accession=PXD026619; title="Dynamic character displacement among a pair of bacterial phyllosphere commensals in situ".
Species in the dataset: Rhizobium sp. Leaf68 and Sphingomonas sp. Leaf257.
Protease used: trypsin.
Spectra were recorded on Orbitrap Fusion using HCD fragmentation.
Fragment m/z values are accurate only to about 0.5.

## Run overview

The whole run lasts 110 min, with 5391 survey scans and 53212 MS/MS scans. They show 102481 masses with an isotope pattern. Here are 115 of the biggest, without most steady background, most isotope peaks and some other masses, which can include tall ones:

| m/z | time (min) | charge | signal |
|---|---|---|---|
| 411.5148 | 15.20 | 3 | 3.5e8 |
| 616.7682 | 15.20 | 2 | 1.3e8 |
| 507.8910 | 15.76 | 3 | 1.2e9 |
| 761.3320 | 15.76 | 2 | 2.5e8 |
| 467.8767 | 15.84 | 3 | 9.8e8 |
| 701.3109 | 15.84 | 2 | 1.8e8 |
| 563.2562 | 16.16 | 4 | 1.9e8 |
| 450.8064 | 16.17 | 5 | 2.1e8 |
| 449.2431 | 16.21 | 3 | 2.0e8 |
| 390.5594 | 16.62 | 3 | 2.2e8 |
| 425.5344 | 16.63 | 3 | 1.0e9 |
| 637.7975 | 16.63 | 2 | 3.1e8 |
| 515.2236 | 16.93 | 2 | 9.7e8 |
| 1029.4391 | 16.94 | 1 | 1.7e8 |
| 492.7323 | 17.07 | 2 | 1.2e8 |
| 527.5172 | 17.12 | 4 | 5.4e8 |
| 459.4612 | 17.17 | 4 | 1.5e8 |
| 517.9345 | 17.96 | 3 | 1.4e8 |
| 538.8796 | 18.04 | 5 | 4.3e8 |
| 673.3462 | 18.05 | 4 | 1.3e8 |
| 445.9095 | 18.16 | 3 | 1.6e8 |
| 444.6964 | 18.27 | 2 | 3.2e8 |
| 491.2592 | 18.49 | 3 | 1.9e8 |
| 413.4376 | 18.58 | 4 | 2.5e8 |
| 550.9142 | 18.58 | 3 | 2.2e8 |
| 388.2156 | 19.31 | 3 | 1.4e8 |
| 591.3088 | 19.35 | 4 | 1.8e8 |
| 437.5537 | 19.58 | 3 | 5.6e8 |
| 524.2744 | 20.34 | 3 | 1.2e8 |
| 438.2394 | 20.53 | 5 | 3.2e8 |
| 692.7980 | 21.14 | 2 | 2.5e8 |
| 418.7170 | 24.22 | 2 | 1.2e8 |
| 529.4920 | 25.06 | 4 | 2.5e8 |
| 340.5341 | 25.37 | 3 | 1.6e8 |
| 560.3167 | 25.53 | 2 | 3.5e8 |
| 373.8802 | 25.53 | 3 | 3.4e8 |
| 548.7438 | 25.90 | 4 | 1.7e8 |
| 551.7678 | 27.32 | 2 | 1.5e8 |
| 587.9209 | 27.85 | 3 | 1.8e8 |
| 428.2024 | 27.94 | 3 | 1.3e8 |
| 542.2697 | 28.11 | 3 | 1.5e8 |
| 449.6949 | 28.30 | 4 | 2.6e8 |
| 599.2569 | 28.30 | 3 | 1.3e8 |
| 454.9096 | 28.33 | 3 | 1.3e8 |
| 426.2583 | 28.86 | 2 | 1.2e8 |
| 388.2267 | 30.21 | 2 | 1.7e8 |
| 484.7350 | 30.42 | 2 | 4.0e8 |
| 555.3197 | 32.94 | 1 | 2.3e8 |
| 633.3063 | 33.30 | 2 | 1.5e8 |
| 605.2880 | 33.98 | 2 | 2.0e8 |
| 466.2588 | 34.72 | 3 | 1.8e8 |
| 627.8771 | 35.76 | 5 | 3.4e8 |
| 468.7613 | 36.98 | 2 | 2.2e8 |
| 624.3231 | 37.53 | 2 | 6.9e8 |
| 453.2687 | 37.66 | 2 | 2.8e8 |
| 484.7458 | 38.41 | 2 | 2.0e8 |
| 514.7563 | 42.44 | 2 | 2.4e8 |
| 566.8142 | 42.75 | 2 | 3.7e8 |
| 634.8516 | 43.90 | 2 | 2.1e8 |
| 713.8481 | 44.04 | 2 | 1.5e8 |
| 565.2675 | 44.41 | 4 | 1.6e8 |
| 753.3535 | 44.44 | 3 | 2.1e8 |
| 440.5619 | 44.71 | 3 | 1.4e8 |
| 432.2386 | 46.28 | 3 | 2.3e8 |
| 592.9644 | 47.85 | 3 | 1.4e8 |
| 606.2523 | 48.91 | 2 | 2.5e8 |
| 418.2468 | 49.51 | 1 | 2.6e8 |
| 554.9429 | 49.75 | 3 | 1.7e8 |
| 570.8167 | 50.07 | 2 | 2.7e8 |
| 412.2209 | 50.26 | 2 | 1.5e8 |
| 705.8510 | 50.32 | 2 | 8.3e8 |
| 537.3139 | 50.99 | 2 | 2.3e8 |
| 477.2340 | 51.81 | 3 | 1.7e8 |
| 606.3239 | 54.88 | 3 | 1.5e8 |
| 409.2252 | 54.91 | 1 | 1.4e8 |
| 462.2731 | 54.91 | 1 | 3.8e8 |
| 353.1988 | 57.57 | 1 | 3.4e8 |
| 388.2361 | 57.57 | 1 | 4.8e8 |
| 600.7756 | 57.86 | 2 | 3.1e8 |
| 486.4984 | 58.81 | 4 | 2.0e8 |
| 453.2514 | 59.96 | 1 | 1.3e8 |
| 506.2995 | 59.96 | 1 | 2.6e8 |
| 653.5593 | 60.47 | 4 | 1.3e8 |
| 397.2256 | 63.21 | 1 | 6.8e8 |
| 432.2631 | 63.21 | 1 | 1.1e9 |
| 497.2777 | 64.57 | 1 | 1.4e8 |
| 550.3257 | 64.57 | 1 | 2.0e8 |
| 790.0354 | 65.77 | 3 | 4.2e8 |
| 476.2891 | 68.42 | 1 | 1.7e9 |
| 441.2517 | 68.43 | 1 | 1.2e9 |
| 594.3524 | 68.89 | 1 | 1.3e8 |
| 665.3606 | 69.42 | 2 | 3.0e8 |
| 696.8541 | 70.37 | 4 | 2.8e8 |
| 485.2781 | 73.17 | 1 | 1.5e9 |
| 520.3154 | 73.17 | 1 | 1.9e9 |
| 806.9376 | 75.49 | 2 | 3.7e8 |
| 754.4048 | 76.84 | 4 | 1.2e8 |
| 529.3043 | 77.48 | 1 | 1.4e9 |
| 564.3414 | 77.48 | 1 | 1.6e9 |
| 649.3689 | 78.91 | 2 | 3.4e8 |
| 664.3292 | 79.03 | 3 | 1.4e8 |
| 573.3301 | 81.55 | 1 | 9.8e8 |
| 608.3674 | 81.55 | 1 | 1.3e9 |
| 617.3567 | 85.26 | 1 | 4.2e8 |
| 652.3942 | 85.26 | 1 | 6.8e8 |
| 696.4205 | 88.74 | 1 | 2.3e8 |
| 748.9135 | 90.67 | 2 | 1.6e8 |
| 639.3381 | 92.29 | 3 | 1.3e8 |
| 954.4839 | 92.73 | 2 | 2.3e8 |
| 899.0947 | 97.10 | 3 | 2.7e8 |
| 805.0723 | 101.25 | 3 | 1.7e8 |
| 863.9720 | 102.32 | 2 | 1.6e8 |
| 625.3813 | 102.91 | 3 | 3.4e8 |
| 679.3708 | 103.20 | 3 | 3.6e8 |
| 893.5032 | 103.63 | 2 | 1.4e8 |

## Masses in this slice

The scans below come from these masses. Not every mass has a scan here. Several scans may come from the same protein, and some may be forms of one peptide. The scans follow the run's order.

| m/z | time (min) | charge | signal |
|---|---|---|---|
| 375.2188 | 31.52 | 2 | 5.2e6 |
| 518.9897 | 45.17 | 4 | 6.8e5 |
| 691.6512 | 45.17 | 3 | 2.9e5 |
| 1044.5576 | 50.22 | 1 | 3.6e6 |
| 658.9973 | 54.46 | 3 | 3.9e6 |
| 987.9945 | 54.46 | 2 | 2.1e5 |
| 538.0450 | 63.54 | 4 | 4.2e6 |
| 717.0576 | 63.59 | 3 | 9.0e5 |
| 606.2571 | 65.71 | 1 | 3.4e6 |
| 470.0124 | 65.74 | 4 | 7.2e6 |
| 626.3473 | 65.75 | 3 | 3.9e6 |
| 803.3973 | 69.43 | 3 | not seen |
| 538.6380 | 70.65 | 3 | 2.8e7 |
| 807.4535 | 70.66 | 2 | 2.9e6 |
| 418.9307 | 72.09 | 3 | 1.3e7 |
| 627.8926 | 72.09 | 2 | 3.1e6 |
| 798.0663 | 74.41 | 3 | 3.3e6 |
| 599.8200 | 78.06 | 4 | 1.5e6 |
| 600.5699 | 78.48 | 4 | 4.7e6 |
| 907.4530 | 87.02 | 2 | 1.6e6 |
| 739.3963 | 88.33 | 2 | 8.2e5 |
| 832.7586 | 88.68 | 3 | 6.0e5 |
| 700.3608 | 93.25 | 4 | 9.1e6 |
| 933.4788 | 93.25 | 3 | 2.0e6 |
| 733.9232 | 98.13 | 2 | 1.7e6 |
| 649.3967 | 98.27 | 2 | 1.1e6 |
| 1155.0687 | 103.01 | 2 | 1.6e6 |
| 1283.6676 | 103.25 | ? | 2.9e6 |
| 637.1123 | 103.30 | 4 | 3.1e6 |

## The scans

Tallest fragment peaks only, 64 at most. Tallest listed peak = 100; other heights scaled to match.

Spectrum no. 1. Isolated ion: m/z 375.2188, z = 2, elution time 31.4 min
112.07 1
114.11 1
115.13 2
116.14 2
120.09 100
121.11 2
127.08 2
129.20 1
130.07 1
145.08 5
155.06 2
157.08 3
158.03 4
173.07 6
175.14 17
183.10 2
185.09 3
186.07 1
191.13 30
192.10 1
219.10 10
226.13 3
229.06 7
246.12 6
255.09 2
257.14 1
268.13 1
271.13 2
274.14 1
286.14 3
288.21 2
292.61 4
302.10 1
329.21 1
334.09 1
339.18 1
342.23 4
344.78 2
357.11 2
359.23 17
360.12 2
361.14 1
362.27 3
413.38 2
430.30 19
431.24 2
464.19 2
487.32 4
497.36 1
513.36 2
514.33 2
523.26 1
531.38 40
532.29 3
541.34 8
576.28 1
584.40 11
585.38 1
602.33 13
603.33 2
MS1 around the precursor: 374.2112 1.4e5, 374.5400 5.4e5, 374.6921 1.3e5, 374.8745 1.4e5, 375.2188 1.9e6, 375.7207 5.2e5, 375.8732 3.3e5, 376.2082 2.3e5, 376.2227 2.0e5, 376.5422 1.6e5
Possible sequences:
1) FATAALR - probable, 95%
Source protein: Glycogen synthase (glgA, A0ABU5LS39, Sphingomonas sanguinis)
Assigned peaks: y1-H2O (157.08), y1-NH3 (158.03), y1 (175.14), a2 (191.13), b2 (219.10), y3-NH3 (342.23), y3 (359.23), y3 M+1 (360.12), y4 (430.30), y4 M+1 (431.24), y5-H2O (513.36), y5 (531.38), y5 M+1 (532.29), y6-H2O (584.40), y6 (602.33), y6 M+1 (603.33)

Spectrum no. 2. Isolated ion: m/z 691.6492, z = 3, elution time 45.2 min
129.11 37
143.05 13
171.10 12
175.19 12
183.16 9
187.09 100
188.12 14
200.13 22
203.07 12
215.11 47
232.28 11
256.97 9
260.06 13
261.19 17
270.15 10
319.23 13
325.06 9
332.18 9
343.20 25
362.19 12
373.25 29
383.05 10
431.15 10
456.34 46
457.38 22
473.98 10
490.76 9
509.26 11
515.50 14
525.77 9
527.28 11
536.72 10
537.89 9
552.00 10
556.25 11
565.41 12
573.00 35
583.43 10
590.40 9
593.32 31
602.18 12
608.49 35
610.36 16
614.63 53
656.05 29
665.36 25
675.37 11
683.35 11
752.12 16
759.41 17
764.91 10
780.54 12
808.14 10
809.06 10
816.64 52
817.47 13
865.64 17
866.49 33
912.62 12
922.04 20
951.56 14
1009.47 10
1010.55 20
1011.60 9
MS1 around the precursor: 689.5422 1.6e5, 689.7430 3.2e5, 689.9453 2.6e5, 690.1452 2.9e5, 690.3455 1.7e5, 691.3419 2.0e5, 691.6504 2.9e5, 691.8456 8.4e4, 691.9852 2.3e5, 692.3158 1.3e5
Possible sequences:
1) TIQVNGMNADYSWHHSGR - confident, 99%
Source protein: Glycogen synthase (glgA, A0ABU5LS39, Sphingomonas sanguinis)
Assigned peaks: y1 (175.19), a2 (187.09), b2 (215.11), y2 (232.28), y3 (319.23), b3 (343.20), y4 (456.34), y8(2+) (515.50), b5 (556.25), y9(2+) (573.00), y5 (593.32), y10(2+) (608.49), b16(3+) or y16-H2O(3+) (614.63), y11(2+) (665.36), y13(2+) (759.41), y14(2+) (816.64), y7 (866.49), b16-H2O(2+) (912.62)

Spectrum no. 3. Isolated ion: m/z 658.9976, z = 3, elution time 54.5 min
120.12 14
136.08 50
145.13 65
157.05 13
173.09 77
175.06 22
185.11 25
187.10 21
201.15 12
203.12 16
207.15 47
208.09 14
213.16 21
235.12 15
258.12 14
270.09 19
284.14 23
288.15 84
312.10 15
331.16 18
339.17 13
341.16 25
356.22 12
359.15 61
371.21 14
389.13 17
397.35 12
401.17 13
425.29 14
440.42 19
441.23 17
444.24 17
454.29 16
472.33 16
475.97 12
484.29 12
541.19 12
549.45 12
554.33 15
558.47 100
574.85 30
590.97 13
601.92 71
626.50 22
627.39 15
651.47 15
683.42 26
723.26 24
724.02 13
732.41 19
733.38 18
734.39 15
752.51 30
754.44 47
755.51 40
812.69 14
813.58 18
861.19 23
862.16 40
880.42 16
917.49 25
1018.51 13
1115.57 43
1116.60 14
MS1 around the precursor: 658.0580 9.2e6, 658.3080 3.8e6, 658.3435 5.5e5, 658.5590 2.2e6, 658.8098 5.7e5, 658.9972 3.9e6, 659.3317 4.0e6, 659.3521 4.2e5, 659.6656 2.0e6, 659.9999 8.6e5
Possible sequences:
1) TADAITTVSPTYAEEIHR - confident, 99%
Source protein: Glycogen synthase (glgA, A0ABU5LS39, Sphingomonas sanguinis)
Assigned peaks: immonium Y (136.08), a2 (145.13), b2 (173.09), y1 (175.06), y3(2+) (213.16), b3-H2O (270.09), b3 (288.15), y2 (312.10), a4 (331.16), b4-H2O (341.16), b4 (359.15), y3 (425.29), a5 (444.24), b5-H2O (454.29), b5 (472.33), y9-H2O(2+) (549.45), y4 (554.33), y9(2+) (558.47), y10(2+) (601.92), y11(2+) (651.47), y5 (683.42), y13(2+) (752.51), y6 (754.44), y7 (917.49), y8 (1018.51), y9 (1115.57), y9 M+1 (1116.60)

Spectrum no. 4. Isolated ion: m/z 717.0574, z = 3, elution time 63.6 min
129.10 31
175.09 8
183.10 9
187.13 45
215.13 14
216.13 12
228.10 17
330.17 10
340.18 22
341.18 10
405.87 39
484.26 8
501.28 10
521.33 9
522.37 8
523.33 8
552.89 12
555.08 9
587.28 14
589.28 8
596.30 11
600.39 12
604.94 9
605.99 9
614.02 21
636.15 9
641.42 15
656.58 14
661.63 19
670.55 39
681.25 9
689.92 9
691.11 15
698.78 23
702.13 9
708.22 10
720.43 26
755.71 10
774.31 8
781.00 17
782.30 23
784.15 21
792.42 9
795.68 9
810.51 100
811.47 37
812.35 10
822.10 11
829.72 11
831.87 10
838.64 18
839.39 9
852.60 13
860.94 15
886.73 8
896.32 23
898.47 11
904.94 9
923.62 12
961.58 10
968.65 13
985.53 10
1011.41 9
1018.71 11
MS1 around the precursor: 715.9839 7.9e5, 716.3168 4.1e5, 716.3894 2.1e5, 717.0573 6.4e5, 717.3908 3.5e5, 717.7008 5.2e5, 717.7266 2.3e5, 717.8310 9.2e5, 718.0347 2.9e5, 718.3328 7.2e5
Possible sequences:
1) INMSHGDQQSKIPLIQAIR - confident, 99%
Source protein: Pyruvate kinase (pyk, A0A7Y7QX48, Sphingomonas sanguinis)
Assigned peaks: y1 (175.09), b2 (228.10), y7(2+) (405.87), y5 (600.39), b11-H2O(2+) (604.94), b11(2+) (614.02), b12(2+) (670.55), y13(2+) (755.71), y14(2+) (784.15), y7-H2O (792.42), y7 (810.51), y7 M+1 (811.47), b15(2+) (831.87), y15(2+) (852.60), y16(2+) or b16(2+) (896.32), y8 (923.62), y17(2+) (961.58), b9 (1011.41), y18(2+) (1018.71)

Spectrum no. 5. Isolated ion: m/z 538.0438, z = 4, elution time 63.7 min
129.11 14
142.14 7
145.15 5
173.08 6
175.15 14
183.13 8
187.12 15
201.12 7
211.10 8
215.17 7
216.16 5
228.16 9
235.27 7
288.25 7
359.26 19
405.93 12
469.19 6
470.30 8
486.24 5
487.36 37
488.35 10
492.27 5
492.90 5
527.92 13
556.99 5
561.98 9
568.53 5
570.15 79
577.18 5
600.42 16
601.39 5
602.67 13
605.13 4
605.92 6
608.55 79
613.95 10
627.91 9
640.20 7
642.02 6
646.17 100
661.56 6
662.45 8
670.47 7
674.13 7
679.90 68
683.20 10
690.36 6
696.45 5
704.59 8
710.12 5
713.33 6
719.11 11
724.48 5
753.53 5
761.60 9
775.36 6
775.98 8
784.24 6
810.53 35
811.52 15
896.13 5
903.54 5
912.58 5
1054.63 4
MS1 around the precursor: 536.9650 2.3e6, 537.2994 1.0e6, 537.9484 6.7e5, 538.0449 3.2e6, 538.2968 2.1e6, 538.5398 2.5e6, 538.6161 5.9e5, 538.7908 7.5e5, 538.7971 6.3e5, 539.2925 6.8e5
Same neutral mass as scan 4, at another charge and at about the same time. The peaks in common include that scan's b2, b11(2+), b12(2+), y1, y5, y7 and y7(2+).
Possible sequences:
1) INMSHGDQQSKIPLIQAIR - confident, 99%
Source protein: Pyruvate kinase (pyk, A0A7Y7QX48, Sphingomonas sanguinis)
Assigned peaks: y1 (175.15), b2-NH3 (211.10), b2 (228.16), y2 (288.25), y3 (359.26), y7(2+) (405.93), y4-NH3 (470.30), y4 (487.36), y4 M+1 (488.35), y10(2+) (570.15), y5 (600.42), y5 M+1 (601.39), b11(2+) (613.95), b6 (640.20), b12(2+) (670.47), y6-NH3 (696.45), b13(2+) (719.11), y7 (810.53), y7 M+1 (811.52)

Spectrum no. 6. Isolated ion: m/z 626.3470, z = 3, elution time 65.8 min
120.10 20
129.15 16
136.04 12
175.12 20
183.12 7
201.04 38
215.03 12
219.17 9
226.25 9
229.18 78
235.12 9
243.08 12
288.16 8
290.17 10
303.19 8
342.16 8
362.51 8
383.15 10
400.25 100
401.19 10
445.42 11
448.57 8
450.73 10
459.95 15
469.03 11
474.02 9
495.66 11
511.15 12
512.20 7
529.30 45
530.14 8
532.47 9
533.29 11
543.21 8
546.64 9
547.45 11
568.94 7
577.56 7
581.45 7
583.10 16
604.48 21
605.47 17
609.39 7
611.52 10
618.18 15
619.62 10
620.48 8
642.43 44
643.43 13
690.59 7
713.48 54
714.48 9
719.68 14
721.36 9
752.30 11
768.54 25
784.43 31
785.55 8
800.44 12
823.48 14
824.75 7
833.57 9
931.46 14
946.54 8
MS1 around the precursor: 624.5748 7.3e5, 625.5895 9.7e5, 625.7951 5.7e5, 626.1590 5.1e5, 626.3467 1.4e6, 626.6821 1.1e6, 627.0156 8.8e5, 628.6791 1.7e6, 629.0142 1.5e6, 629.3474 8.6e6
Possible sequences:
1) VELPHKEIFAAIEPGAR - confident, 99%
Source protein: Pyruvate kinase (pyk, A0A7Y7QX48, Sphingomonas sanguinis)
Assigned peaks: immonium F (120.10), y1 (175.12), a2 or y4(2+) (201.04), b2 (229.18), y3 (303.19), b3 (342.16), y4 (400.25), y4 M+1 (401.19), b8(2+) (474.02), y5 (529.30), y5 M+1 (530.14), b9(2+) (547.45), b10(2+) (583.10), b11-H2O(2+) (609.39), y6 (642.43), y6 M+1 (643.43), y7 (713.48), y7 M+1 (714.48), y14(2+) (768.54), y8 (784.43), y8 M+1 (785.55), b7 (833.57), y9 (931.46), b8 (946.54)

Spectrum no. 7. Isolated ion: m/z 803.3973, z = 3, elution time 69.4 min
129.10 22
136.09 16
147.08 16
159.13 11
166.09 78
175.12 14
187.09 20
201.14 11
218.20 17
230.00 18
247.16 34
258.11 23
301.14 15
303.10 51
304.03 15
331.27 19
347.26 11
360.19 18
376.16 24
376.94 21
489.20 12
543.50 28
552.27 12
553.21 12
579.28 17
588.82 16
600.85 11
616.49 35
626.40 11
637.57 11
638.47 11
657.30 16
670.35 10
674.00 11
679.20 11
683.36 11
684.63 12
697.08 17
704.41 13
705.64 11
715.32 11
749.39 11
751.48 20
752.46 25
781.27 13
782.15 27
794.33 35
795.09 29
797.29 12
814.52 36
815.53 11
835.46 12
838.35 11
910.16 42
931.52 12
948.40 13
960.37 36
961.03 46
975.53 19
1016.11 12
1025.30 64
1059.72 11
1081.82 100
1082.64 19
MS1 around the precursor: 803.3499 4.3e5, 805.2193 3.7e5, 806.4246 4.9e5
Possible sequences:
1) VM[Oxidation]LETGSTFILDRDPTPGDATR - confident, 99%
Source protein: Pyruvate kinase (pyk, A0A7Y7QX48, Sphingomonas sanguinis)
Assigned peaks: y1 (175.12), b2 (247.16), y3 (347.26), b3 (360.19), b4 (489.20), y10(2+) (543.50), y11(2+) (600.85), y6 (616.49), y12(2+) (657.30), y8 (814.52), y8 M+1 (815.53), b8 (835.46), y17(2+) (910.16), y18(2+) (960.37), y19(2+) (1025.30), y20(2+) (1081.82)

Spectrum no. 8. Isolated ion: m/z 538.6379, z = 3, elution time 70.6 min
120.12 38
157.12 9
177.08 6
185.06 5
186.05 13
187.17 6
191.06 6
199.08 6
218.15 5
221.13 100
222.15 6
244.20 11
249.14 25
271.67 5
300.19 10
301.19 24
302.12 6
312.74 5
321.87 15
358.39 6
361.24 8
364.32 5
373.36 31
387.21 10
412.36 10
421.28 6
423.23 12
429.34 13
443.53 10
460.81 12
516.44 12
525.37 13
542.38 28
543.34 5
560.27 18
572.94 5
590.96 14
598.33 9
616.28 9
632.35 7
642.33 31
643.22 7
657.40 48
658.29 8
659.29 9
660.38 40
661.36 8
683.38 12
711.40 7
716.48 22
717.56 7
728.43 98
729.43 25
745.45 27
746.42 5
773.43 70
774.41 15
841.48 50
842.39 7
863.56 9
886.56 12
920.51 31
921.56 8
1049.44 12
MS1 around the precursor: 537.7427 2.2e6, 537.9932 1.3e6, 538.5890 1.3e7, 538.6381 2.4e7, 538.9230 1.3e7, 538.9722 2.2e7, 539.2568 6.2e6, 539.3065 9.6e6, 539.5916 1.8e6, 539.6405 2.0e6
Possible sequences:
1) FGRPTTILADLQGPK - confident, 99%
Source protein: Pyruvate kinase (pyk, A0A7Y7QX48, Sphingomonas sanguinis)
Assigned peaks: immonium F (120.12), a2 (177.08), y2 (244.20), y5(2+) (271.67), y3 (301.19), b3 (361.24), b7(2+) (387.21), y8-H2O(2+) or y4-NH3 (412.36), y8(2+) (421.28), y4 (429.34), y5-NH3 (525.37), y5 (542.38), y5 M+1 (543.34), a6 (632.35), b6-H2O (642.33), b6-H2O M+1 (643.22), y6 (657.40), y6 M+1 (658.29), b6 (660.38), b6 M+1 (661.36), y7-NH3 (711.40), y7 (728.43), y7 M+1 (729.43), b7 (773.43), b7 M+1 (774.41), y8 (841.48), y8 M+1 (842.39), b8 (886.56)

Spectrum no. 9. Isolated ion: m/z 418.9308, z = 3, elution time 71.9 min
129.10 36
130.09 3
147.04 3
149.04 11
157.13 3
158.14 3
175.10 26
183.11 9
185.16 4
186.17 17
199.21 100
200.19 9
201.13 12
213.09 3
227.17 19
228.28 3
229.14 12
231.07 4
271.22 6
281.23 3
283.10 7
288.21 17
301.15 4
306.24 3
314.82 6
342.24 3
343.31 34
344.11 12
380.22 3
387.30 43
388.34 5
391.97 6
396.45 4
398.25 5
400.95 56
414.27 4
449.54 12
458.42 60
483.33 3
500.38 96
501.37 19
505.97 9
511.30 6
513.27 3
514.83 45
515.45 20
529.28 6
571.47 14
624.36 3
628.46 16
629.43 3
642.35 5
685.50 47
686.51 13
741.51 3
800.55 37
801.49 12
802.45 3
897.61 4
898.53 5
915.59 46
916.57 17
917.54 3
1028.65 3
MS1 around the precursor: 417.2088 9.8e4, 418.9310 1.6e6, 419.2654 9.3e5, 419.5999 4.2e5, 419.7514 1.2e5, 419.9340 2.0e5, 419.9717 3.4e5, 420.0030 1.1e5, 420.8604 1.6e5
Possible sequences:
1) LLLDDGKLVLR - confident, 99%
Source protein: Pyruvate kinase (pyk, A0A7Y7QX48, Sphingomonas sanguinis)
Assigned peaks: y1-H2O (157.13), y1-NH3 (158.14), y1 (175.10), a2 (199.21), b2 (227.17), y6(3+) (229.14), y2-NH3 (271.22), y2 (288.21), y6(2+) (343.31), y3 (387.30), y3 M+1 (388.34), y7(2+) (400.95), y8(2+) (458.42), y4-NH3 (483.33), y4 (500.38), y4 M+1 (501.37), y9-H2O(2+) (505.97), y9(2+) (514.83), y10(2+) (571.47), y5 (628.46), y5 M+1 (629.43), y6 (685.50), y6 M+1 (686.51), y7 (800.55), y7 M+1 (801.49), y8-NH3 (898.53), y8 (915.59), y8 M+1 (916.57), y9 (1028.65)

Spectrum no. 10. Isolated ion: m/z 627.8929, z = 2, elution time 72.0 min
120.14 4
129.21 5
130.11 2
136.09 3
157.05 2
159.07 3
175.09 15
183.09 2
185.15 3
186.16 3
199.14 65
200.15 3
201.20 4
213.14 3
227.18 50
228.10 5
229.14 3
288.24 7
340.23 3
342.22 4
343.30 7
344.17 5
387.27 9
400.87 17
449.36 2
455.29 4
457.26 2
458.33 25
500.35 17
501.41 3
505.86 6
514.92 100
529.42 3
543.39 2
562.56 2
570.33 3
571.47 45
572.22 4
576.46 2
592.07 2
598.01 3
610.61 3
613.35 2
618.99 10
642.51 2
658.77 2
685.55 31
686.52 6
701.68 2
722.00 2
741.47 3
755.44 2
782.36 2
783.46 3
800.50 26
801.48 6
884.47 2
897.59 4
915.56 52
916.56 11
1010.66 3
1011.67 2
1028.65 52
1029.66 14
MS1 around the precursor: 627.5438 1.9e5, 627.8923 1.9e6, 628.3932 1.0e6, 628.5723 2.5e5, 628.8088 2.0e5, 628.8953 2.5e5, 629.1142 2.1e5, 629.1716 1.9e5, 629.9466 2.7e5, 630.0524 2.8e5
Same neutral mass as scan 9, at another charge and at about the same time. The peaks in common include that scan's y6(2+), y7, y7(2+), y8, y8(2+), y9, y9(2+) and y10(2+).
Possible sequences:
1) LLLDDGKLVLR - confident, 99%
Source protein: Pyruvate kinase (pyk, A0A7Y7QX48, Sphingomonas sanguinis)
Assigned peaks: y1-H2O (157.05), y1 (175.09), a2 (199.14), b2 (227.18), y2 (288.24), b3 (340.23), y6(2+) (343.30), y3 (387.27), y7(2+) (400.87), b4 (455.29), y8(2+) (458.33), y4 (500.35), y4 M+1 (501.41), y9(2+) (514.92), b5 (570.33), y10(2+) (571.47), precursor-H2O(2+) (618.99), y6 (685.55), y6 M+1 (686.52), b7 (755.44), y7-NH3 (783.46), y7 (800.50), y7 M+1 (801.48), y8-H2O (897.59), y8 (915.56), y8 M+1 (916.56), y9-H2O (1010.66), y9 (1028.65), y9 M+1 (1029.66)

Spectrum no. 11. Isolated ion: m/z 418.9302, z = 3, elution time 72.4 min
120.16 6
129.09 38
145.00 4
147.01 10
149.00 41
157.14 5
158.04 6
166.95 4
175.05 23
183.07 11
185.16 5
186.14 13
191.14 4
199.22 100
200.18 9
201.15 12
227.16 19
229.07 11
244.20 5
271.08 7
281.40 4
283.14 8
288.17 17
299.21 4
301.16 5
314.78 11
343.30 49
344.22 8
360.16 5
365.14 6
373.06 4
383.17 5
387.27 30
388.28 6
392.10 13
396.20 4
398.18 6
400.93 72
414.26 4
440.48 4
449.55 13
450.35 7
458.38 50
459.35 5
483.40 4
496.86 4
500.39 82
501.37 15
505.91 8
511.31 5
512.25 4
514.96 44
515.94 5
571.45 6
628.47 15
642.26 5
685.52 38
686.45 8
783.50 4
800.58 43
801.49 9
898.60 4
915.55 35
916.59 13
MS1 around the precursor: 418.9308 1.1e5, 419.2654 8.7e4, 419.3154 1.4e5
Same precursor as scan 9 and at about the same time. The peaks in common include that scan's y6, y6(2+), y7, y7(2+), y8, y8(2+), y9(2+) and y10(2+).
Possible sequences:
1) LLLDDGKLVLR - confident, 99%
Source protein: Pyruvate kinase (pyk, A0A7Y7QX48, Sphingomonas sanguinis)
Assigned peaks: y1-H2O (157.14), y1 (175.05), a2 (199.22), b2 (227.16), y2 (288.17), y5(2+) (314.78), y6(2+) (343.30), y3 (387.27), y3 M+1 (388.28), y7(2+) (400.93), y8(2+) (458.38), y4-NH3 (483.40), y4 (500.39), y4 M+1 (501.37), y9-H2O(2+) (505.91), y9(2+) (514.96), y10(2+) (571.45), y5 (628.47), y6 (685.52), y6 M+1 (686.45), y7-NH3 (783.50), y7 (800.58), y7 M+1 (801.49), y8 (915.55), y8 M+1 (916.59)

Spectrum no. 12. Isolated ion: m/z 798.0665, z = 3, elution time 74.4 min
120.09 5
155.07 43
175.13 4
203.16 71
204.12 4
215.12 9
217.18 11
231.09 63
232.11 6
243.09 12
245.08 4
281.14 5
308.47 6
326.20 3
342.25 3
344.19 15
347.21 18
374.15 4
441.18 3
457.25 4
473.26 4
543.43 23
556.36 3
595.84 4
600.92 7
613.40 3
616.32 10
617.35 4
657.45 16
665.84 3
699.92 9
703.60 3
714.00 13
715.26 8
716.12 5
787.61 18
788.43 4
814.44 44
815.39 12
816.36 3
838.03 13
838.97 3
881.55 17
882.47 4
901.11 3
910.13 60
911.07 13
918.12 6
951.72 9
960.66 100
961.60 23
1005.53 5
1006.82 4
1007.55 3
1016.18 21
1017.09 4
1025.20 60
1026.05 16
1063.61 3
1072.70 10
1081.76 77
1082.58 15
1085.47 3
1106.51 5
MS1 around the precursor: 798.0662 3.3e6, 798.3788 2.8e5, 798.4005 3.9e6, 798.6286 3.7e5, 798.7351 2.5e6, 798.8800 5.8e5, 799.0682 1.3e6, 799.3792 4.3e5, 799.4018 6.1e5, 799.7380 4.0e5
Against scan 7, this peptide measures about 15.99 Da lighter. Recurring here: scan 7's y8, y10(2+), y11(2+), y12(2+), y17(2+), y18(2+), y19(2+) and y20(2+). Moved by the same mass: scan 7's b2 to 231.09, b3 to 344.19, b4 to 473.26.
Possible sequences:
1) VMLETGSTFILDRDPTPGDATR - confident, 99%
Source protein: Pyruvate kinase (pyk, A0A7Y7QX48, Sphingomonas sanguinis)
Assigned peaks: immonium F (120.09), y1 (175.13), a2 (203.16), b2 (231.09), b3-H2O (326.20), b3 (344.19), y3 (347.21), b4 (473.26), y10(2+) (543.43), b5-H2O (556.36), y11(2+) (600.92), b6-H2O (613.40), y6 (616.32), y6 M+1 (617.35), y12(2+) (657.45), y13(2+) (714.00), y14(2+) (787.61), y8 (814.44), y8 M+1 (815.39), y15(2+) (838.03), y16(2+) (881.55), y17(2+) (910.13), y18-H2O(2+) (951.72), y18(2+) (960.66), y19-H2O(2+) (1016.18), y19(2+) (1025.20), y20-H2O(2+) (1072.70), y20(2+) (1081.76), y10 (1085.47)

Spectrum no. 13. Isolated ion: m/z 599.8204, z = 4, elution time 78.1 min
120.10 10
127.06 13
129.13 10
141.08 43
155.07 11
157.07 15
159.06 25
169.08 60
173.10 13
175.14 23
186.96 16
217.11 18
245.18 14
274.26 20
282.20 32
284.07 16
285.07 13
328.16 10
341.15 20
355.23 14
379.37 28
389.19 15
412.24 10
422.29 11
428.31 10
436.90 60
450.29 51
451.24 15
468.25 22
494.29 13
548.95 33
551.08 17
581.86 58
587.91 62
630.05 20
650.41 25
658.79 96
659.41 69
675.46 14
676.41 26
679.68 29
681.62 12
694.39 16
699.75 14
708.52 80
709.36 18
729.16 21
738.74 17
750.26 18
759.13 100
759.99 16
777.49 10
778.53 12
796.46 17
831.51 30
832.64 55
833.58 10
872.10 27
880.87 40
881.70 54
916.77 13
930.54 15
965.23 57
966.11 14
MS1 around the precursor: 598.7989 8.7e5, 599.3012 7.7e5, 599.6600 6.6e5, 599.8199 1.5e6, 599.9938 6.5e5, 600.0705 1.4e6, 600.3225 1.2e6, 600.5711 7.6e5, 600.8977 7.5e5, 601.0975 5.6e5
Possible sequences:
1) ADPALPAPFTVDTLDDRIANKR - confident, 99%
Source protein: Glycogen synthase (glgA, A0ABU5LS39, Sphingomonas sanguinis)
Assigned peaks: immonium F (120.10), a2 (159.06), b2-H2O (169.08), y1 (175.14), b2 (186.96), b3 (284.07), b4 (355.23), y6(2+) (379.37), y7(2+) (436.90), b5-H2O (450.29), b5-H2O M+1 (451.24), b5 (468.25), y8(2+) (494.29), y9(2+) (551.08), y15(3+) (587.91), y11(2+) (658.79), y18(3+) (681.62), y12(2+) (708.52), y13(2+) (759.13), y14(2+) (832.64), y15(2+) (880.87), y16(2+) (916.77), y17(2+) (965.23)

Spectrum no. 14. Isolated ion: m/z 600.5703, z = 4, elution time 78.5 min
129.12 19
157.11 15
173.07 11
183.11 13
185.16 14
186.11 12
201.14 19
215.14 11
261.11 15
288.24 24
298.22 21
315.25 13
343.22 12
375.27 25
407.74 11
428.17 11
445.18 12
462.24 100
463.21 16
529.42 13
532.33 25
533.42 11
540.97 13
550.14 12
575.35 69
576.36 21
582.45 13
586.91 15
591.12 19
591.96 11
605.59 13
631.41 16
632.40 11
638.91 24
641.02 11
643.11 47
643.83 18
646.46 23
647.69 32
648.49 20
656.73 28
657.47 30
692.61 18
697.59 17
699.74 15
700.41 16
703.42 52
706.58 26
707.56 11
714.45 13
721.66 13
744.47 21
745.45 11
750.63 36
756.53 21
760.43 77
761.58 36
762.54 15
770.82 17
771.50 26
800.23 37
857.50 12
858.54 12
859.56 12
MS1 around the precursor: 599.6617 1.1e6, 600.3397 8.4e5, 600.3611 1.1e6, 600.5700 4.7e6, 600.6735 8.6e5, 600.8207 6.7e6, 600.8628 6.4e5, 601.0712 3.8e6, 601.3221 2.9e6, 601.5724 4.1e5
Possible sequences:
1) VAFHDADKITTLVEVGGALSNNK - confident, 99%
Source protein: Pyruvate kinase (pyk, A0A7Y7QX48, Sphingomonas sanguinis)
Assigned peaks: y1-H2O (129.12), y2 (261.11), y5(2+) (288.24), y3 (375.27), y4 (462.24), y4 M+1 (463.21), y5 (575.35), y5 M+1 (576.36), y6 (646.46), b13-H2O(2+) (697.59), y7 (703.42), b13(2+) (706.58), y8 (760.43), y8 M+1 (761.58)

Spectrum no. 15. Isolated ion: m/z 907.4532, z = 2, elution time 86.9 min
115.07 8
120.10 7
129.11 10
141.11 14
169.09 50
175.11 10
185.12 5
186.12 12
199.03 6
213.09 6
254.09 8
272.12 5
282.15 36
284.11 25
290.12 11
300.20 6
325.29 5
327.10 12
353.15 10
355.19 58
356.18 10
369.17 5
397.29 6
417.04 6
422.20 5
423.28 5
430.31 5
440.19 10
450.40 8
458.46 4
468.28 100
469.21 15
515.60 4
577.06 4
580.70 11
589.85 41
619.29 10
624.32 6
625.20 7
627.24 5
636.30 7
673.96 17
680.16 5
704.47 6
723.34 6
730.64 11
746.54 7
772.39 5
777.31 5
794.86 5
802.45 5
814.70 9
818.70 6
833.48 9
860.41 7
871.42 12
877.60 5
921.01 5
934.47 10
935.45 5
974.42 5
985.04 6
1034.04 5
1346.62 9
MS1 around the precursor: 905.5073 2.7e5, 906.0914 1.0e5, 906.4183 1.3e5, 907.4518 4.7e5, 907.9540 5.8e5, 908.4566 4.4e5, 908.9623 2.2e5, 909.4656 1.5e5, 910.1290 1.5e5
Compared with scan 13, this peptide measures about 582.36 Da lighter. Recurring here: that scan's b3, b4, b5 and y1. Shifted by that mass, divided by the ion's charge: that scan's y15(2+) to 589.85 (y10(2+) here), y16(2+) to 625.20 (y11(2+) here), y17(2+) to 673.96 (y12(2+) here).
Possible sequences:
1) ADPALPAPFTVDTLDDR - confident, 99%
Source protein: Glycogen synthase (glgA, A0ABU5LS39, Sphingomonas sanguinis)
Assigned peaks: immonium F (120.10), b2-H2O (169.09), y1 (175.11), y2-H2O (272.12), b3 (284.11), y2 (290.12), a4 (327.10), b4 (355.19), b4 M+1 (356.18), a5 (440.19), b5 (468.28), b5 M+1 (469.21), y10(2+) (589.85), y5 (619.29), y11(2+) (625.20), b7 (636.30), y12(2+) (673.96), y13(2+) (730.64), y15(2+) (814.70), y7 (833.48), y8 (934.47), y8 M+1 (935.45), y12 (1346.62)

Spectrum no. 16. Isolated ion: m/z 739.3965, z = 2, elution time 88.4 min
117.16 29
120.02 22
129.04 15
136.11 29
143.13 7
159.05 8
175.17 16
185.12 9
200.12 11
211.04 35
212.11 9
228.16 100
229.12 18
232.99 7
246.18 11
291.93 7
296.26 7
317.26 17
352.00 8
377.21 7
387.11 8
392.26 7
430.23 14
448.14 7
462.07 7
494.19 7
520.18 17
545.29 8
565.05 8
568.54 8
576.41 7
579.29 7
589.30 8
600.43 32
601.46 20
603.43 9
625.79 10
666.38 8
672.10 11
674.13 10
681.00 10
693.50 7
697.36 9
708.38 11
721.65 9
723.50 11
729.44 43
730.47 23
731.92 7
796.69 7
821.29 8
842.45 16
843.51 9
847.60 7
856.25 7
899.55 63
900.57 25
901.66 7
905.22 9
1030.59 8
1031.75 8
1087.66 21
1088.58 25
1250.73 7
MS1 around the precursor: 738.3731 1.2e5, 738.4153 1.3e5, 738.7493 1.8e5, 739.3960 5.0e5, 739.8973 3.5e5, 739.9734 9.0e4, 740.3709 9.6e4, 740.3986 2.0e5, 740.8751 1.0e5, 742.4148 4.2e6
Possible sequences:
1) VQYGMGLEGLIAAR - confident, 99%
Source protein: Glycogen synthase (glgA, A0ABU5LS39, Sphingomonas sanguinis)
Assigned peaks: immonium Y (136.11), y1 (175.17), a2 (200.12), b2-NH3 (211.04), b2 (228.16), y2 (246.18), y3 (317.26), b4-H2O or y4 (430.23), b4 (448.14), b5 (579.29), y6 (600.43), y12(2+) (625.79), y13-H2O(2+) (681.00), y7 (729.44), y8 (842.45), y8 M+1 (843.51), y9 (899.55), y9 M+1 (900.57), y11 (1087.66), y12 (1250.73)

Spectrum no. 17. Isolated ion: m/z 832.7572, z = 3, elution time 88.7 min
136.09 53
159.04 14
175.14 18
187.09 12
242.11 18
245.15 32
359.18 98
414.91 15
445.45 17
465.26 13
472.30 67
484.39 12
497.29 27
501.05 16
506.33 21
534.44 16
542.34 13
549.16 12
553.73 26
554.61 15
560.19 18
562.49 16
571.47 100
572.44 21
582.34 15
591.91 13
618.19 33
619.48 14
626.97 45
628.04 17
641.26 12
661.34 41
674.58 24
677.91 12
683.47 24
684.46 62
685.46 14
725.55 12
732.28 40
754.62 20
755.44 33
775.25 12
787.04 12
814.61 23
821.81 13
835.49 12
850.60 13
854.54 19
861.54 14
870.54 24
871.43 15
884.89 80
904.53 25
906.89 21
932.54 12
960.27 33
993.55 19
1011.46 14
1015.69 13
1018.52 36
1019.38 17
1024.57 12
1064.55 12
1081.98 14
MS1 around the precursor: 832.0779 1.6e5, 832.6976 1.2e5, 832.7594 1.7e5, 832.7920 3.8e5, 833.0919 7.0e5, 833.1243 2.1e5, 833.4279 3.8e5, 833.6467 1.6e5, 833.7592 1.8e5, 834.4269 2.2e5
Possible sequences:
1) IGYDEPVSHLLQGGC[Carbamidomethyl]DAIVIPSR - confident, 99%
Source protein: Glycogen synthase (glgA, A0ABU5LS39, Sphingomonas sanguinis)
Assigned peaks: immonium Y (136.09), y1 (175.14), y2-NH3 (245.15), y3 (359.18), y4 (472.30), y5 (571.47), y5 M+1 (572.44), y6 (684.46), y6 M+1 (685.46), y7 (755.44), y8 (870.54), b17(2+) (906.89), y18(2+) (960.27), y19-H2O(2+) (1015.69), y19(2+) (1024.57), y20(2+) (1081.98)

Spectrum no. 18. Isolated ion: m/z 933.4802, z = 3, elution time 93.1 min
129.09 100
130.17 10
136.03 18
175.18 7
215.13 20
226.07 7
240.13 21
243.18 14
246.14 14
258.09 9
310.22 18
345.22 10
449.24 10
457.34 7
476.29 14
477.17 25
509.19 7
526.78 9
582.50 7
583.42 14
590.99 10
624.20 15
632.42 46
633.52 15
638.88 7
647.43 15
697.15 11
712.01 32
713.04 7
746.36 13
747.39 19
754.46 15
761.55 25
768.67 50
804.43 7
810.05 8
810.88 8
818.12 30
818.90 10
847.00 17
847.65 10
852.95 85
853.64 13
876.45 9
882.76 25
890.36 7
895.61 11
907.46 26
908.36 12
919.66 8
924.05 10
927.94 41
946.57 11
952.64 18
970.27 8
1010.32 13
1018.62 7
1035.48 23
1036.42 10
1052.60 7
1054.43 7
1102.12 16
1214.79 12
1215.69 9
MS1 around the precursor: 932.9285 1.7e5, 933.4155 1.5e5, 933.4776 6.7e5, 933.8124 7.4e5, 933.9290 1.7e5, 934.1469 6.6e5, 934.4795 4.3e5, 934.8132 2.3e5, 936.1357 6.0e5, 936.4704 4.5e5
Possible sequences:
1) IEKPQAIDRLEEIVEQC[Carbamidomethyl]DGVMVAR - confident, 99%
Source protein: Pyruvate kinase (pyk, A0A7Y7QX48, Sphingomonas sanguinis)
Assigned peaks: y1 (175.18), a2 (215.13), b2 (243.18), y2 (246.14), y3 (345.22), y4 (476.29), b9(2+) (526.78), y6 (632.42), y6 M+1 (633.52), b11(2+) (647.43), b12(2+) (712.01), y7 (747.39), b13(2+) (768.67), b14(2+) or y14(2+) (818.12), y22(3+) (852.95), b15(2+) (882.76), b8 (895.61), y8 (907.46), y8 M+1 (908.36), b16(2+) (946.57), y16(2+) (952.64), y17(2+) (1010.32), y9 (1035.48), y9 M+1 (1036.42), y19(2+) (1102.12), y21(2+) (1214.79)

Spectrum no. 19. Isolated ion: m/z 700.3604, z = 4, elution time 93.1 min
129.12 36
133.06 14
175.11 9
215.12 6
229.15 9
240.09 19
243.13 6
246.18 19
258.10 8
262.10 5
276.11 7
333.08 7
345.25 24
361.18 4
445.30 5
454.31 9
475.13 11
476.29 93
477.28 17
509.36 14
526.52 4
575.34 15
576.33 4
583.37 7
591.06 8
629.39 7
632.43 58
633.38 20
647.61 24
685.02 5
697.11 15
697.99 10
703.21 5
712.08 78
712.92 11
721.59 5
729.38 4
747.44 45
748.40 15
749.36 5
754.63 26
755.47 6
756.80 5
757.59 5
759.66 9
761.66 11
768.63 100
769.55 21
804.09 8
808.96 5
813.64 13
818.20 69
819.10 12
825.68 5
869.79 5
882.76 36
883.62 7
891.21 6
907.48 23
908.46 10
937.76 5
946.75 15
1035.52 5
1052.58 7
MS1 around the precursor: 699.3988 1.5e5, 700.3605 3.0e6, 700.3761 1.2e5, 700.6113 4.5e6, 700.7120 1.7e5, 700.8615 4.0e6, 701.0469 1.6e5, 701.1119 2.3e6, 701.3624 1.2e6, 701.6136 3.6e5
The same neutral mass as scan 18, in a different charge state and at about the same time. Recurring here: that scan's y1, y2, y3, y4, y6, y7, y8 and y9.
Possible sequences:
1) IEKPQAIDRLEEIVEQC[Carbamidomethyl]DGVMVAR - confident, 99%
Source protein: Pyruvate kinase (pyk, A0A7Y7QX48, Sphingomonas sanguinis)
Assigned peaks: y1 (175.11), a2 (215.12), y2-NH3 (229.15), b2 (243.13), y2 (246.18), y3 (345.25), y8(2+) (454.31), b12(3+) (475.13), y4 (476.29), y4 M+1 (477.28), b9(2+) (526.52), y5 (575.34), y5 M+1 (576.33), y6 (632.43), y6 M+1 (633.38), b11(2+) (647.61), b12(2+) (712.08), y7-H2O (729.38), y7 (747.44), y7 M+1 (748.40), b13-H2O(2+) (759.66), b13(2+) (768.63), b14(2+) or y14(2+) (818.20), b15(2+) (882.76), y8 (907.48), y8 M+1 (908.46), b16(2+) (946.75), y9 (1035.52)

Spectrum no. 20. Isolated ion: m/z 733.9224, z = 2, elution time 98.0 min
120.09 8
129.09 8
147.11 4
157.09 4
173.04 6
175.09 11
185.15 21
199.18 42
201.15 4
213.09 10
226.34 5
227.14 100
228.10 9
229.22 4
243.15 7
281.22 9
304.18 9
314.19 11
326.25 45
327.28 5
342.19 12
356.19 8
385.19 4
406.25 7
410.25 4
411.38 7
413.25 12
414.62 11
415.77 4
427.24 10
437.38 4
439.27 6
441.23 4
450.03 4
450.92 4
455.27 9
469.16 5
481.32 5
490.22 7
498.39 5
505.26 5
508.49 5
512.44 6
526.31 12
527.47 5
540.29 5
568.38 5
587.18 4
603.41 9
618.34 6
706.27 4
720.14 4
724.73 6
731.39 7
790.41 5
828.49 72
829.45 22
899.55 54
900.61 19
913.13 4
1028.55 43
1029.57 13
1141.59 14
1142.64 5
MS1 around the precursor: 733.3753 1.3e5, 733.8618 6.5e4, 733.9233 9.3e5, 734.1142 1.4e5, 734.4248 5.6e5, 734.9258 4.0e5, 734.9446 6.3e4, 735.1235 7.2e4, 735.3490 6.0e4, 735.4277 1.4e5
Possible sequences:
1) LLVIEAPQLWER - confident, 99%
Source protein: Glycogen synthase (glgA, A0ABU5LS39, Sphingomonas sanguinis)
Assigned peaks: y1-H2O (157.09), y1 (175.09), a2 (199.18), b2 (227.14), y2 (304.18), b3 (326.25), a4 (411.38), y6(2+) (414.62), b4 (439.27), y3 (490.22), b5 (568.38), y4 (603.41), y5 (731.39), y6 (828.49), y6 M+1 (829.45), y7 (899.55), y7 M+1 (900.61), y8 (1028.55), y8 M+1 (1029.57), y9 (1141.59), y9 M+1 (1142.64)

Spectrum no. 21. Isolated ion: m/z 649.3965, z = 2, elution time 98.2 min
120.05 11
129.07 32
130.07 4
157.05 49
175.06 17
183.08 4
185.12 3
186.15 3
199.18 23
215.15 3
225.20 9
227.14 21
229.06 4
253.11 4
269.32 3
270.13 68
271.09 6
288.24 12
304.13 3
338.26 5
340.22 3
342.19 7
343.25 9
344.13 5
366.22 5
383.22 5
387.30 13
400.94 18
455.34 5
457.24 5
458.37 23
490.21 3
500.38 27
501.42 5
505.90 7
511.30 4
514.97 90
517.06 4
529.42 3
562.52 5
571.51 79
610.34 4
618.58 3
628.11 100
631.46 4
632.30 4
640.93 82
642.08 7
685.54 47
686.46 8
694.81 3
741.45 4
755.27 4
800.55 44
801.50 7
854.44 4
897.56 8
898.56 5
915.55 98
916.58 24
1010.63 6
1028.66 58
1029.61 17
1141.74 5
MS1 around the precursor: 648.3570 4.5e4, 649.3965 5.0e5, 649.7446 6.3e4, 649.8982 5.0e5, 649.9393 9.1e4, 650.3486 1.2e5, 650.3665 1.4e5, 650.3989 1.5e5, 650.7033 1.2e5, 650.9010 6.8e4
Against scan 10, this peptide measures about 43.01 Da heavier. The peaks in common include scan 10's y6(2+), y7, y7(2+), y8, y8(2+), y9, y9(2+) and y10(2+). Moved by the same mass: that scan's b2 to 270.13, b3 to 383.22.
Possible sequences:
1) [Carbamyl]-LLLDDGKLVLR - likely, 80%
2) another sequence or form - unlikely, 20%
Source protein: Pyruvate kinase (pyk, A0A7Y7QX48, Sphingomonas sanguinis), if the peptide is right
Assigned peaks: a1 (129.07), b1 (157.05), y1 (175.06), b2 (270.13), y2 (288.24), y6(2+) (343.25), b3 (383.22), y3 (387.30), y7(2+) (400.94), y8(2+) (458.37), y4 (500.38), y4 M+1 (501.42), y9(2+) (514.97), y10(2+) (571.51), y6 (685.54), y6 M+1 (686.46), y7 (800.55), y7 M+1 (801.50), y8-H2O (897.56), y8 (915.55), y8 M+1 (916.58), y9 (1028.66), y9 M+1 (1029.61), y10 (1141.74)

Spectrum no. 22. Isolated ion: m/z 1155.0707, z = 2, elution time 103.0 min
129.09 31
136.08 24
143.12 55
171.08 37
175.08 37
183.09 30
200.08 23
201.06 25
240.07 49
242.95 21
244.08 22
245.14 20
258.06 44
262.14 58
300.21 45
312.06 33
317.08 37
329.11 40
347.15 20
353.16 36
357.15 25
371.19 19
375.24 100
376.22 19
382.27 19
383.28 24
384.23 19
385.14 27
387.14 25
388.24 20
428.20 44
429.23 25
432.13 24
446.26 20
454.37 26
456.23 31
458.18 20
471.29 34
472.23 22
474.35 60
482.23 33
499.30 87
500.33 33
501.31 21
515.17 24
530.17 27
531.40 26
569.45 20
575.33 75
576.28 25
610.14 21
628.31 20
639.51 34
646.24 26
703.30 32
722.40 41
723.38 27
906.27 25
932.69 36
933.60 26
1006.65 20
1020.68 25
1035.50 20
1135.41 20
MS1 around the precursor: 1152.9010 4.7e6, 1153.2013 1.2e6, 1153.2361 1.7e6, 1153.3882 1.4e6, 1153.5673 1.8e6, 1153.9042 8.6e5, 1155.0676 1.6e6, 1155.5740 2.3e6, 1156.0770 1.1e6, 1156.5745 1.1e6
Possible sequences:
1) AVEQAFGLDEDDSPIFTVISR - confident, 99%
Source protein: a variant or close relative of Glycogen synthase (glgA, A0ABU5LS39, Sphingomonas sanguinis)
Assigned peaks: a2 (143.12), b2 (171.08), y1 (175.08), y2-H2O (244.08), y2 (262.14), b3 (300.21), y3-H2O (357.15), y3 (375.24), y3 M+1 (376.22), b4 (428.20), a5 (471.29), y4 (474.35), b5-NH3 (482.23), b5 (499.30), b5 M+1 (500.33), y5 (575.33), y5 M+1 (576.28), b6-H2O (628.31), b6 (646.24), b7 (703.30), y6 (722.40), y8 (932.69), y8 M+1 (933.60)

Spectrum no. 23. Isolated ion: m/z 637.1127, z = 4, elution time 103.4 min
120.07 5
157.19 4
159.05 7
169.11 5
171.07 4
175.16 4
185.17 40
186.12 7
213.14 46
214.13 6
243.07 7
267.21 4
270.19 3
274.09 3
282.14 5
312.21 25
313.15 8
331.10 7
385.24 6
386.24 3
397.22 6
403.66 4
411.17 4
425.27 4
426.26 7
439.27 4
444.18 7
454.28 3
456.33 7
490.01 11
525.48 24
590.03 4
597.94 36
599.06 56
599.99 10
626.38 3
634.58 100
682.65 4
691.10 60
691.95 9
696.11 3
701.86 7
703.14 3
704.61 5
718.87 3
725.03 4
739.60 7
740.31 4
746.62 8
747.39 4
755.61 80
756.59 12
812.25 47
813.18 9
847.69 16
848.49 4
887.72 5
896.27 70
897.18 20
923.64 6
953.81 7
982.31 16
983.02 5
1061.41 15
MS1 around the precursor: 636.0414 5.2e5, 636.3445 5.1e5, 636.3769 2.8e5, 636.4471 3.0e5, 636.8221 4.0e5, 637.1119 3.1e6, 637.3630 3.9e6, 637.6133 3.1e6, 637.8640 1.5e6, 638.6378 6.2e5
Possible sequences:
1) LVVLGTGDPALEIAFATAALRHPGR - confident, 99%
Source protein: Glycogen synthase (glgA, A0ABU5LS39, Sphingomonas sanguinis)
Assigned peaks: immonium F (120.07), y1 (175.16), a2 (185.17), b2 (213.14), b3 (312.21), b4 (425.27), y9(2+) (490.01), y10(2+) (525.48), y17(3+) (597.94), y11(2+) (599.06), y12(2+) (634.58), y13(2+) (691.10), y14-H2O(2+) (746.62), y14(2+) (755.61), y15(2+) (812.25), y16(2+) (847.69), y17(2+) (896.27), b10 (923.64), y19(2+) (982.31), y21(2+) (1061.41)

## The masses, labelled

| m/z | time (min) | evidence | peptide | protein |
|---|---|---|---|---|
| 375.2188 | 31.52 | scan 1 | FATAALR | glgA |
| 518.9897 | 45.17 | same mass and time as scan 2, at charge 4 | TIQVNGMNADYSWHHSGR | glgA |
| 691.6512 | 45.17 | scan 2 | TIQVNGMNADYSWHHSGR | glgA |
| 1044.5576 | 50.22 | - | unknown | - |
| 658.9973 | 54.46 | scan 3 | TADAITTVSPTYAEEIHR | glgA |
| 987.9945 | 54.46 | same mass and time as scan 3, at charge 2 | TADAITTVSPTYAEEIHR | glgA |
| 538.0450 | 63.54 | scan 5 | INMSHGDQQSKIPLIQAIR | pyk |
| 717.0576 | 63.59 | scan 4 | INMSHGDQQSKIPLIQAIR | pyk |
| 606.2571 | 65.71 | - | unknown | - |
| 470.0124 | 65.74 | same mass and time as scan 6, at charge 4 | VELPHKEIFAAIEPGAR | pyk |
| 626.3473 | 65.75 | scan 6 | VELPHKEIFAAIEPGAR | pyk |
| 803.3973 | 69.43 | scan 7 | VM[Oxidation]LETGSTFILDRDPTPGDATR | pyk |
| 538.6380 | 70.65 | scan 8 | FGRPTTILADLQGPK | pyk |
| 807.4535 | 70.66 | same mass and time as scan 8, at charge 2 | FGRPTTILADLQGPK | pyk |
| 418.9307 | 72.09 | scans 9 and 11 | LLLDDGKLVLR | pyk |
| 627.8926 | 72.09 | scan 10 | LLLDDGKLVLR | pyk |
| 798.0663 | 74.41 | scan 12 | VMLETGSTFILDRDPTPGDATR | pyk |
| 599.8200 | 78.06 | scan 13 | ADPALPAPFTVDTLDDRIANKR | glgA |
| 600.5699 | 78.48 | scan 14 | VAFHDADKITTLVEVGGALSNNK | pyk |
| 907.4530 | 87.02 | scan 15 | ADPALPAPFTVDTLDDR | glgA |
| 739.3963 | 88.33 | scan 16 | VQYGMGLEGLIAAR | glgA |
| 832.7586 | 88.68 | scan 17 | IGYDEPVSHLLQGGC[Carbamidomethyl]DAIVIPSR | glgA |
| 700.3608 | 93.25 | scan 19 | IEKPQAIDRLEEIVEQC[Carbamidomethyl]DGVMVAR | pyk |
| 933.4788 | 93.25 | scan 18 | IEKPQAIDRLEEIVEQC[Carbamidomethyl]DGVMVAR | pyk |
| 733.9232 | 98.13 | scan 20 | LLVIEAPQLWER | glgA |
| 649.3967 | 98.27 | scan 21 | [Carbamyl]-LLLDDGKLVLR (uncertain) | pyk, if the peptide is right |
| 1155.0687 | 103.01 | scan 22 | AVEQAFGLDEDDSPIFTVISR | a variant or close relative of glgA |
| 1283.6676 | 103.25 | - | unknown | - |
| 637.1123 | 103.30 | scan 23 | LVVLGTGDPALEIAFATAALRHPGR | glgA |

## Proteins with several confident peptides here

- Scans 1, 2, 3, 13, 15, 16, 17, 20, 22 and 23: 10 peptides of Glycogen synthase (glgA, A0ABU5LS39, Sphingomonas sanguinis) or of its close relatives.
- Scans 4, 5, 6, 7, 8, 9, 10, 11, 12, 14, 18 and 19: 7 peptides of Pyruvate kinase (pyk, A0A7Y7QX48, Sphingomonas sanguinis). These scans cover residues 41-59, 65-79, 90-162 and 223-246 of its 489 residues. Scan 21 may belong here too.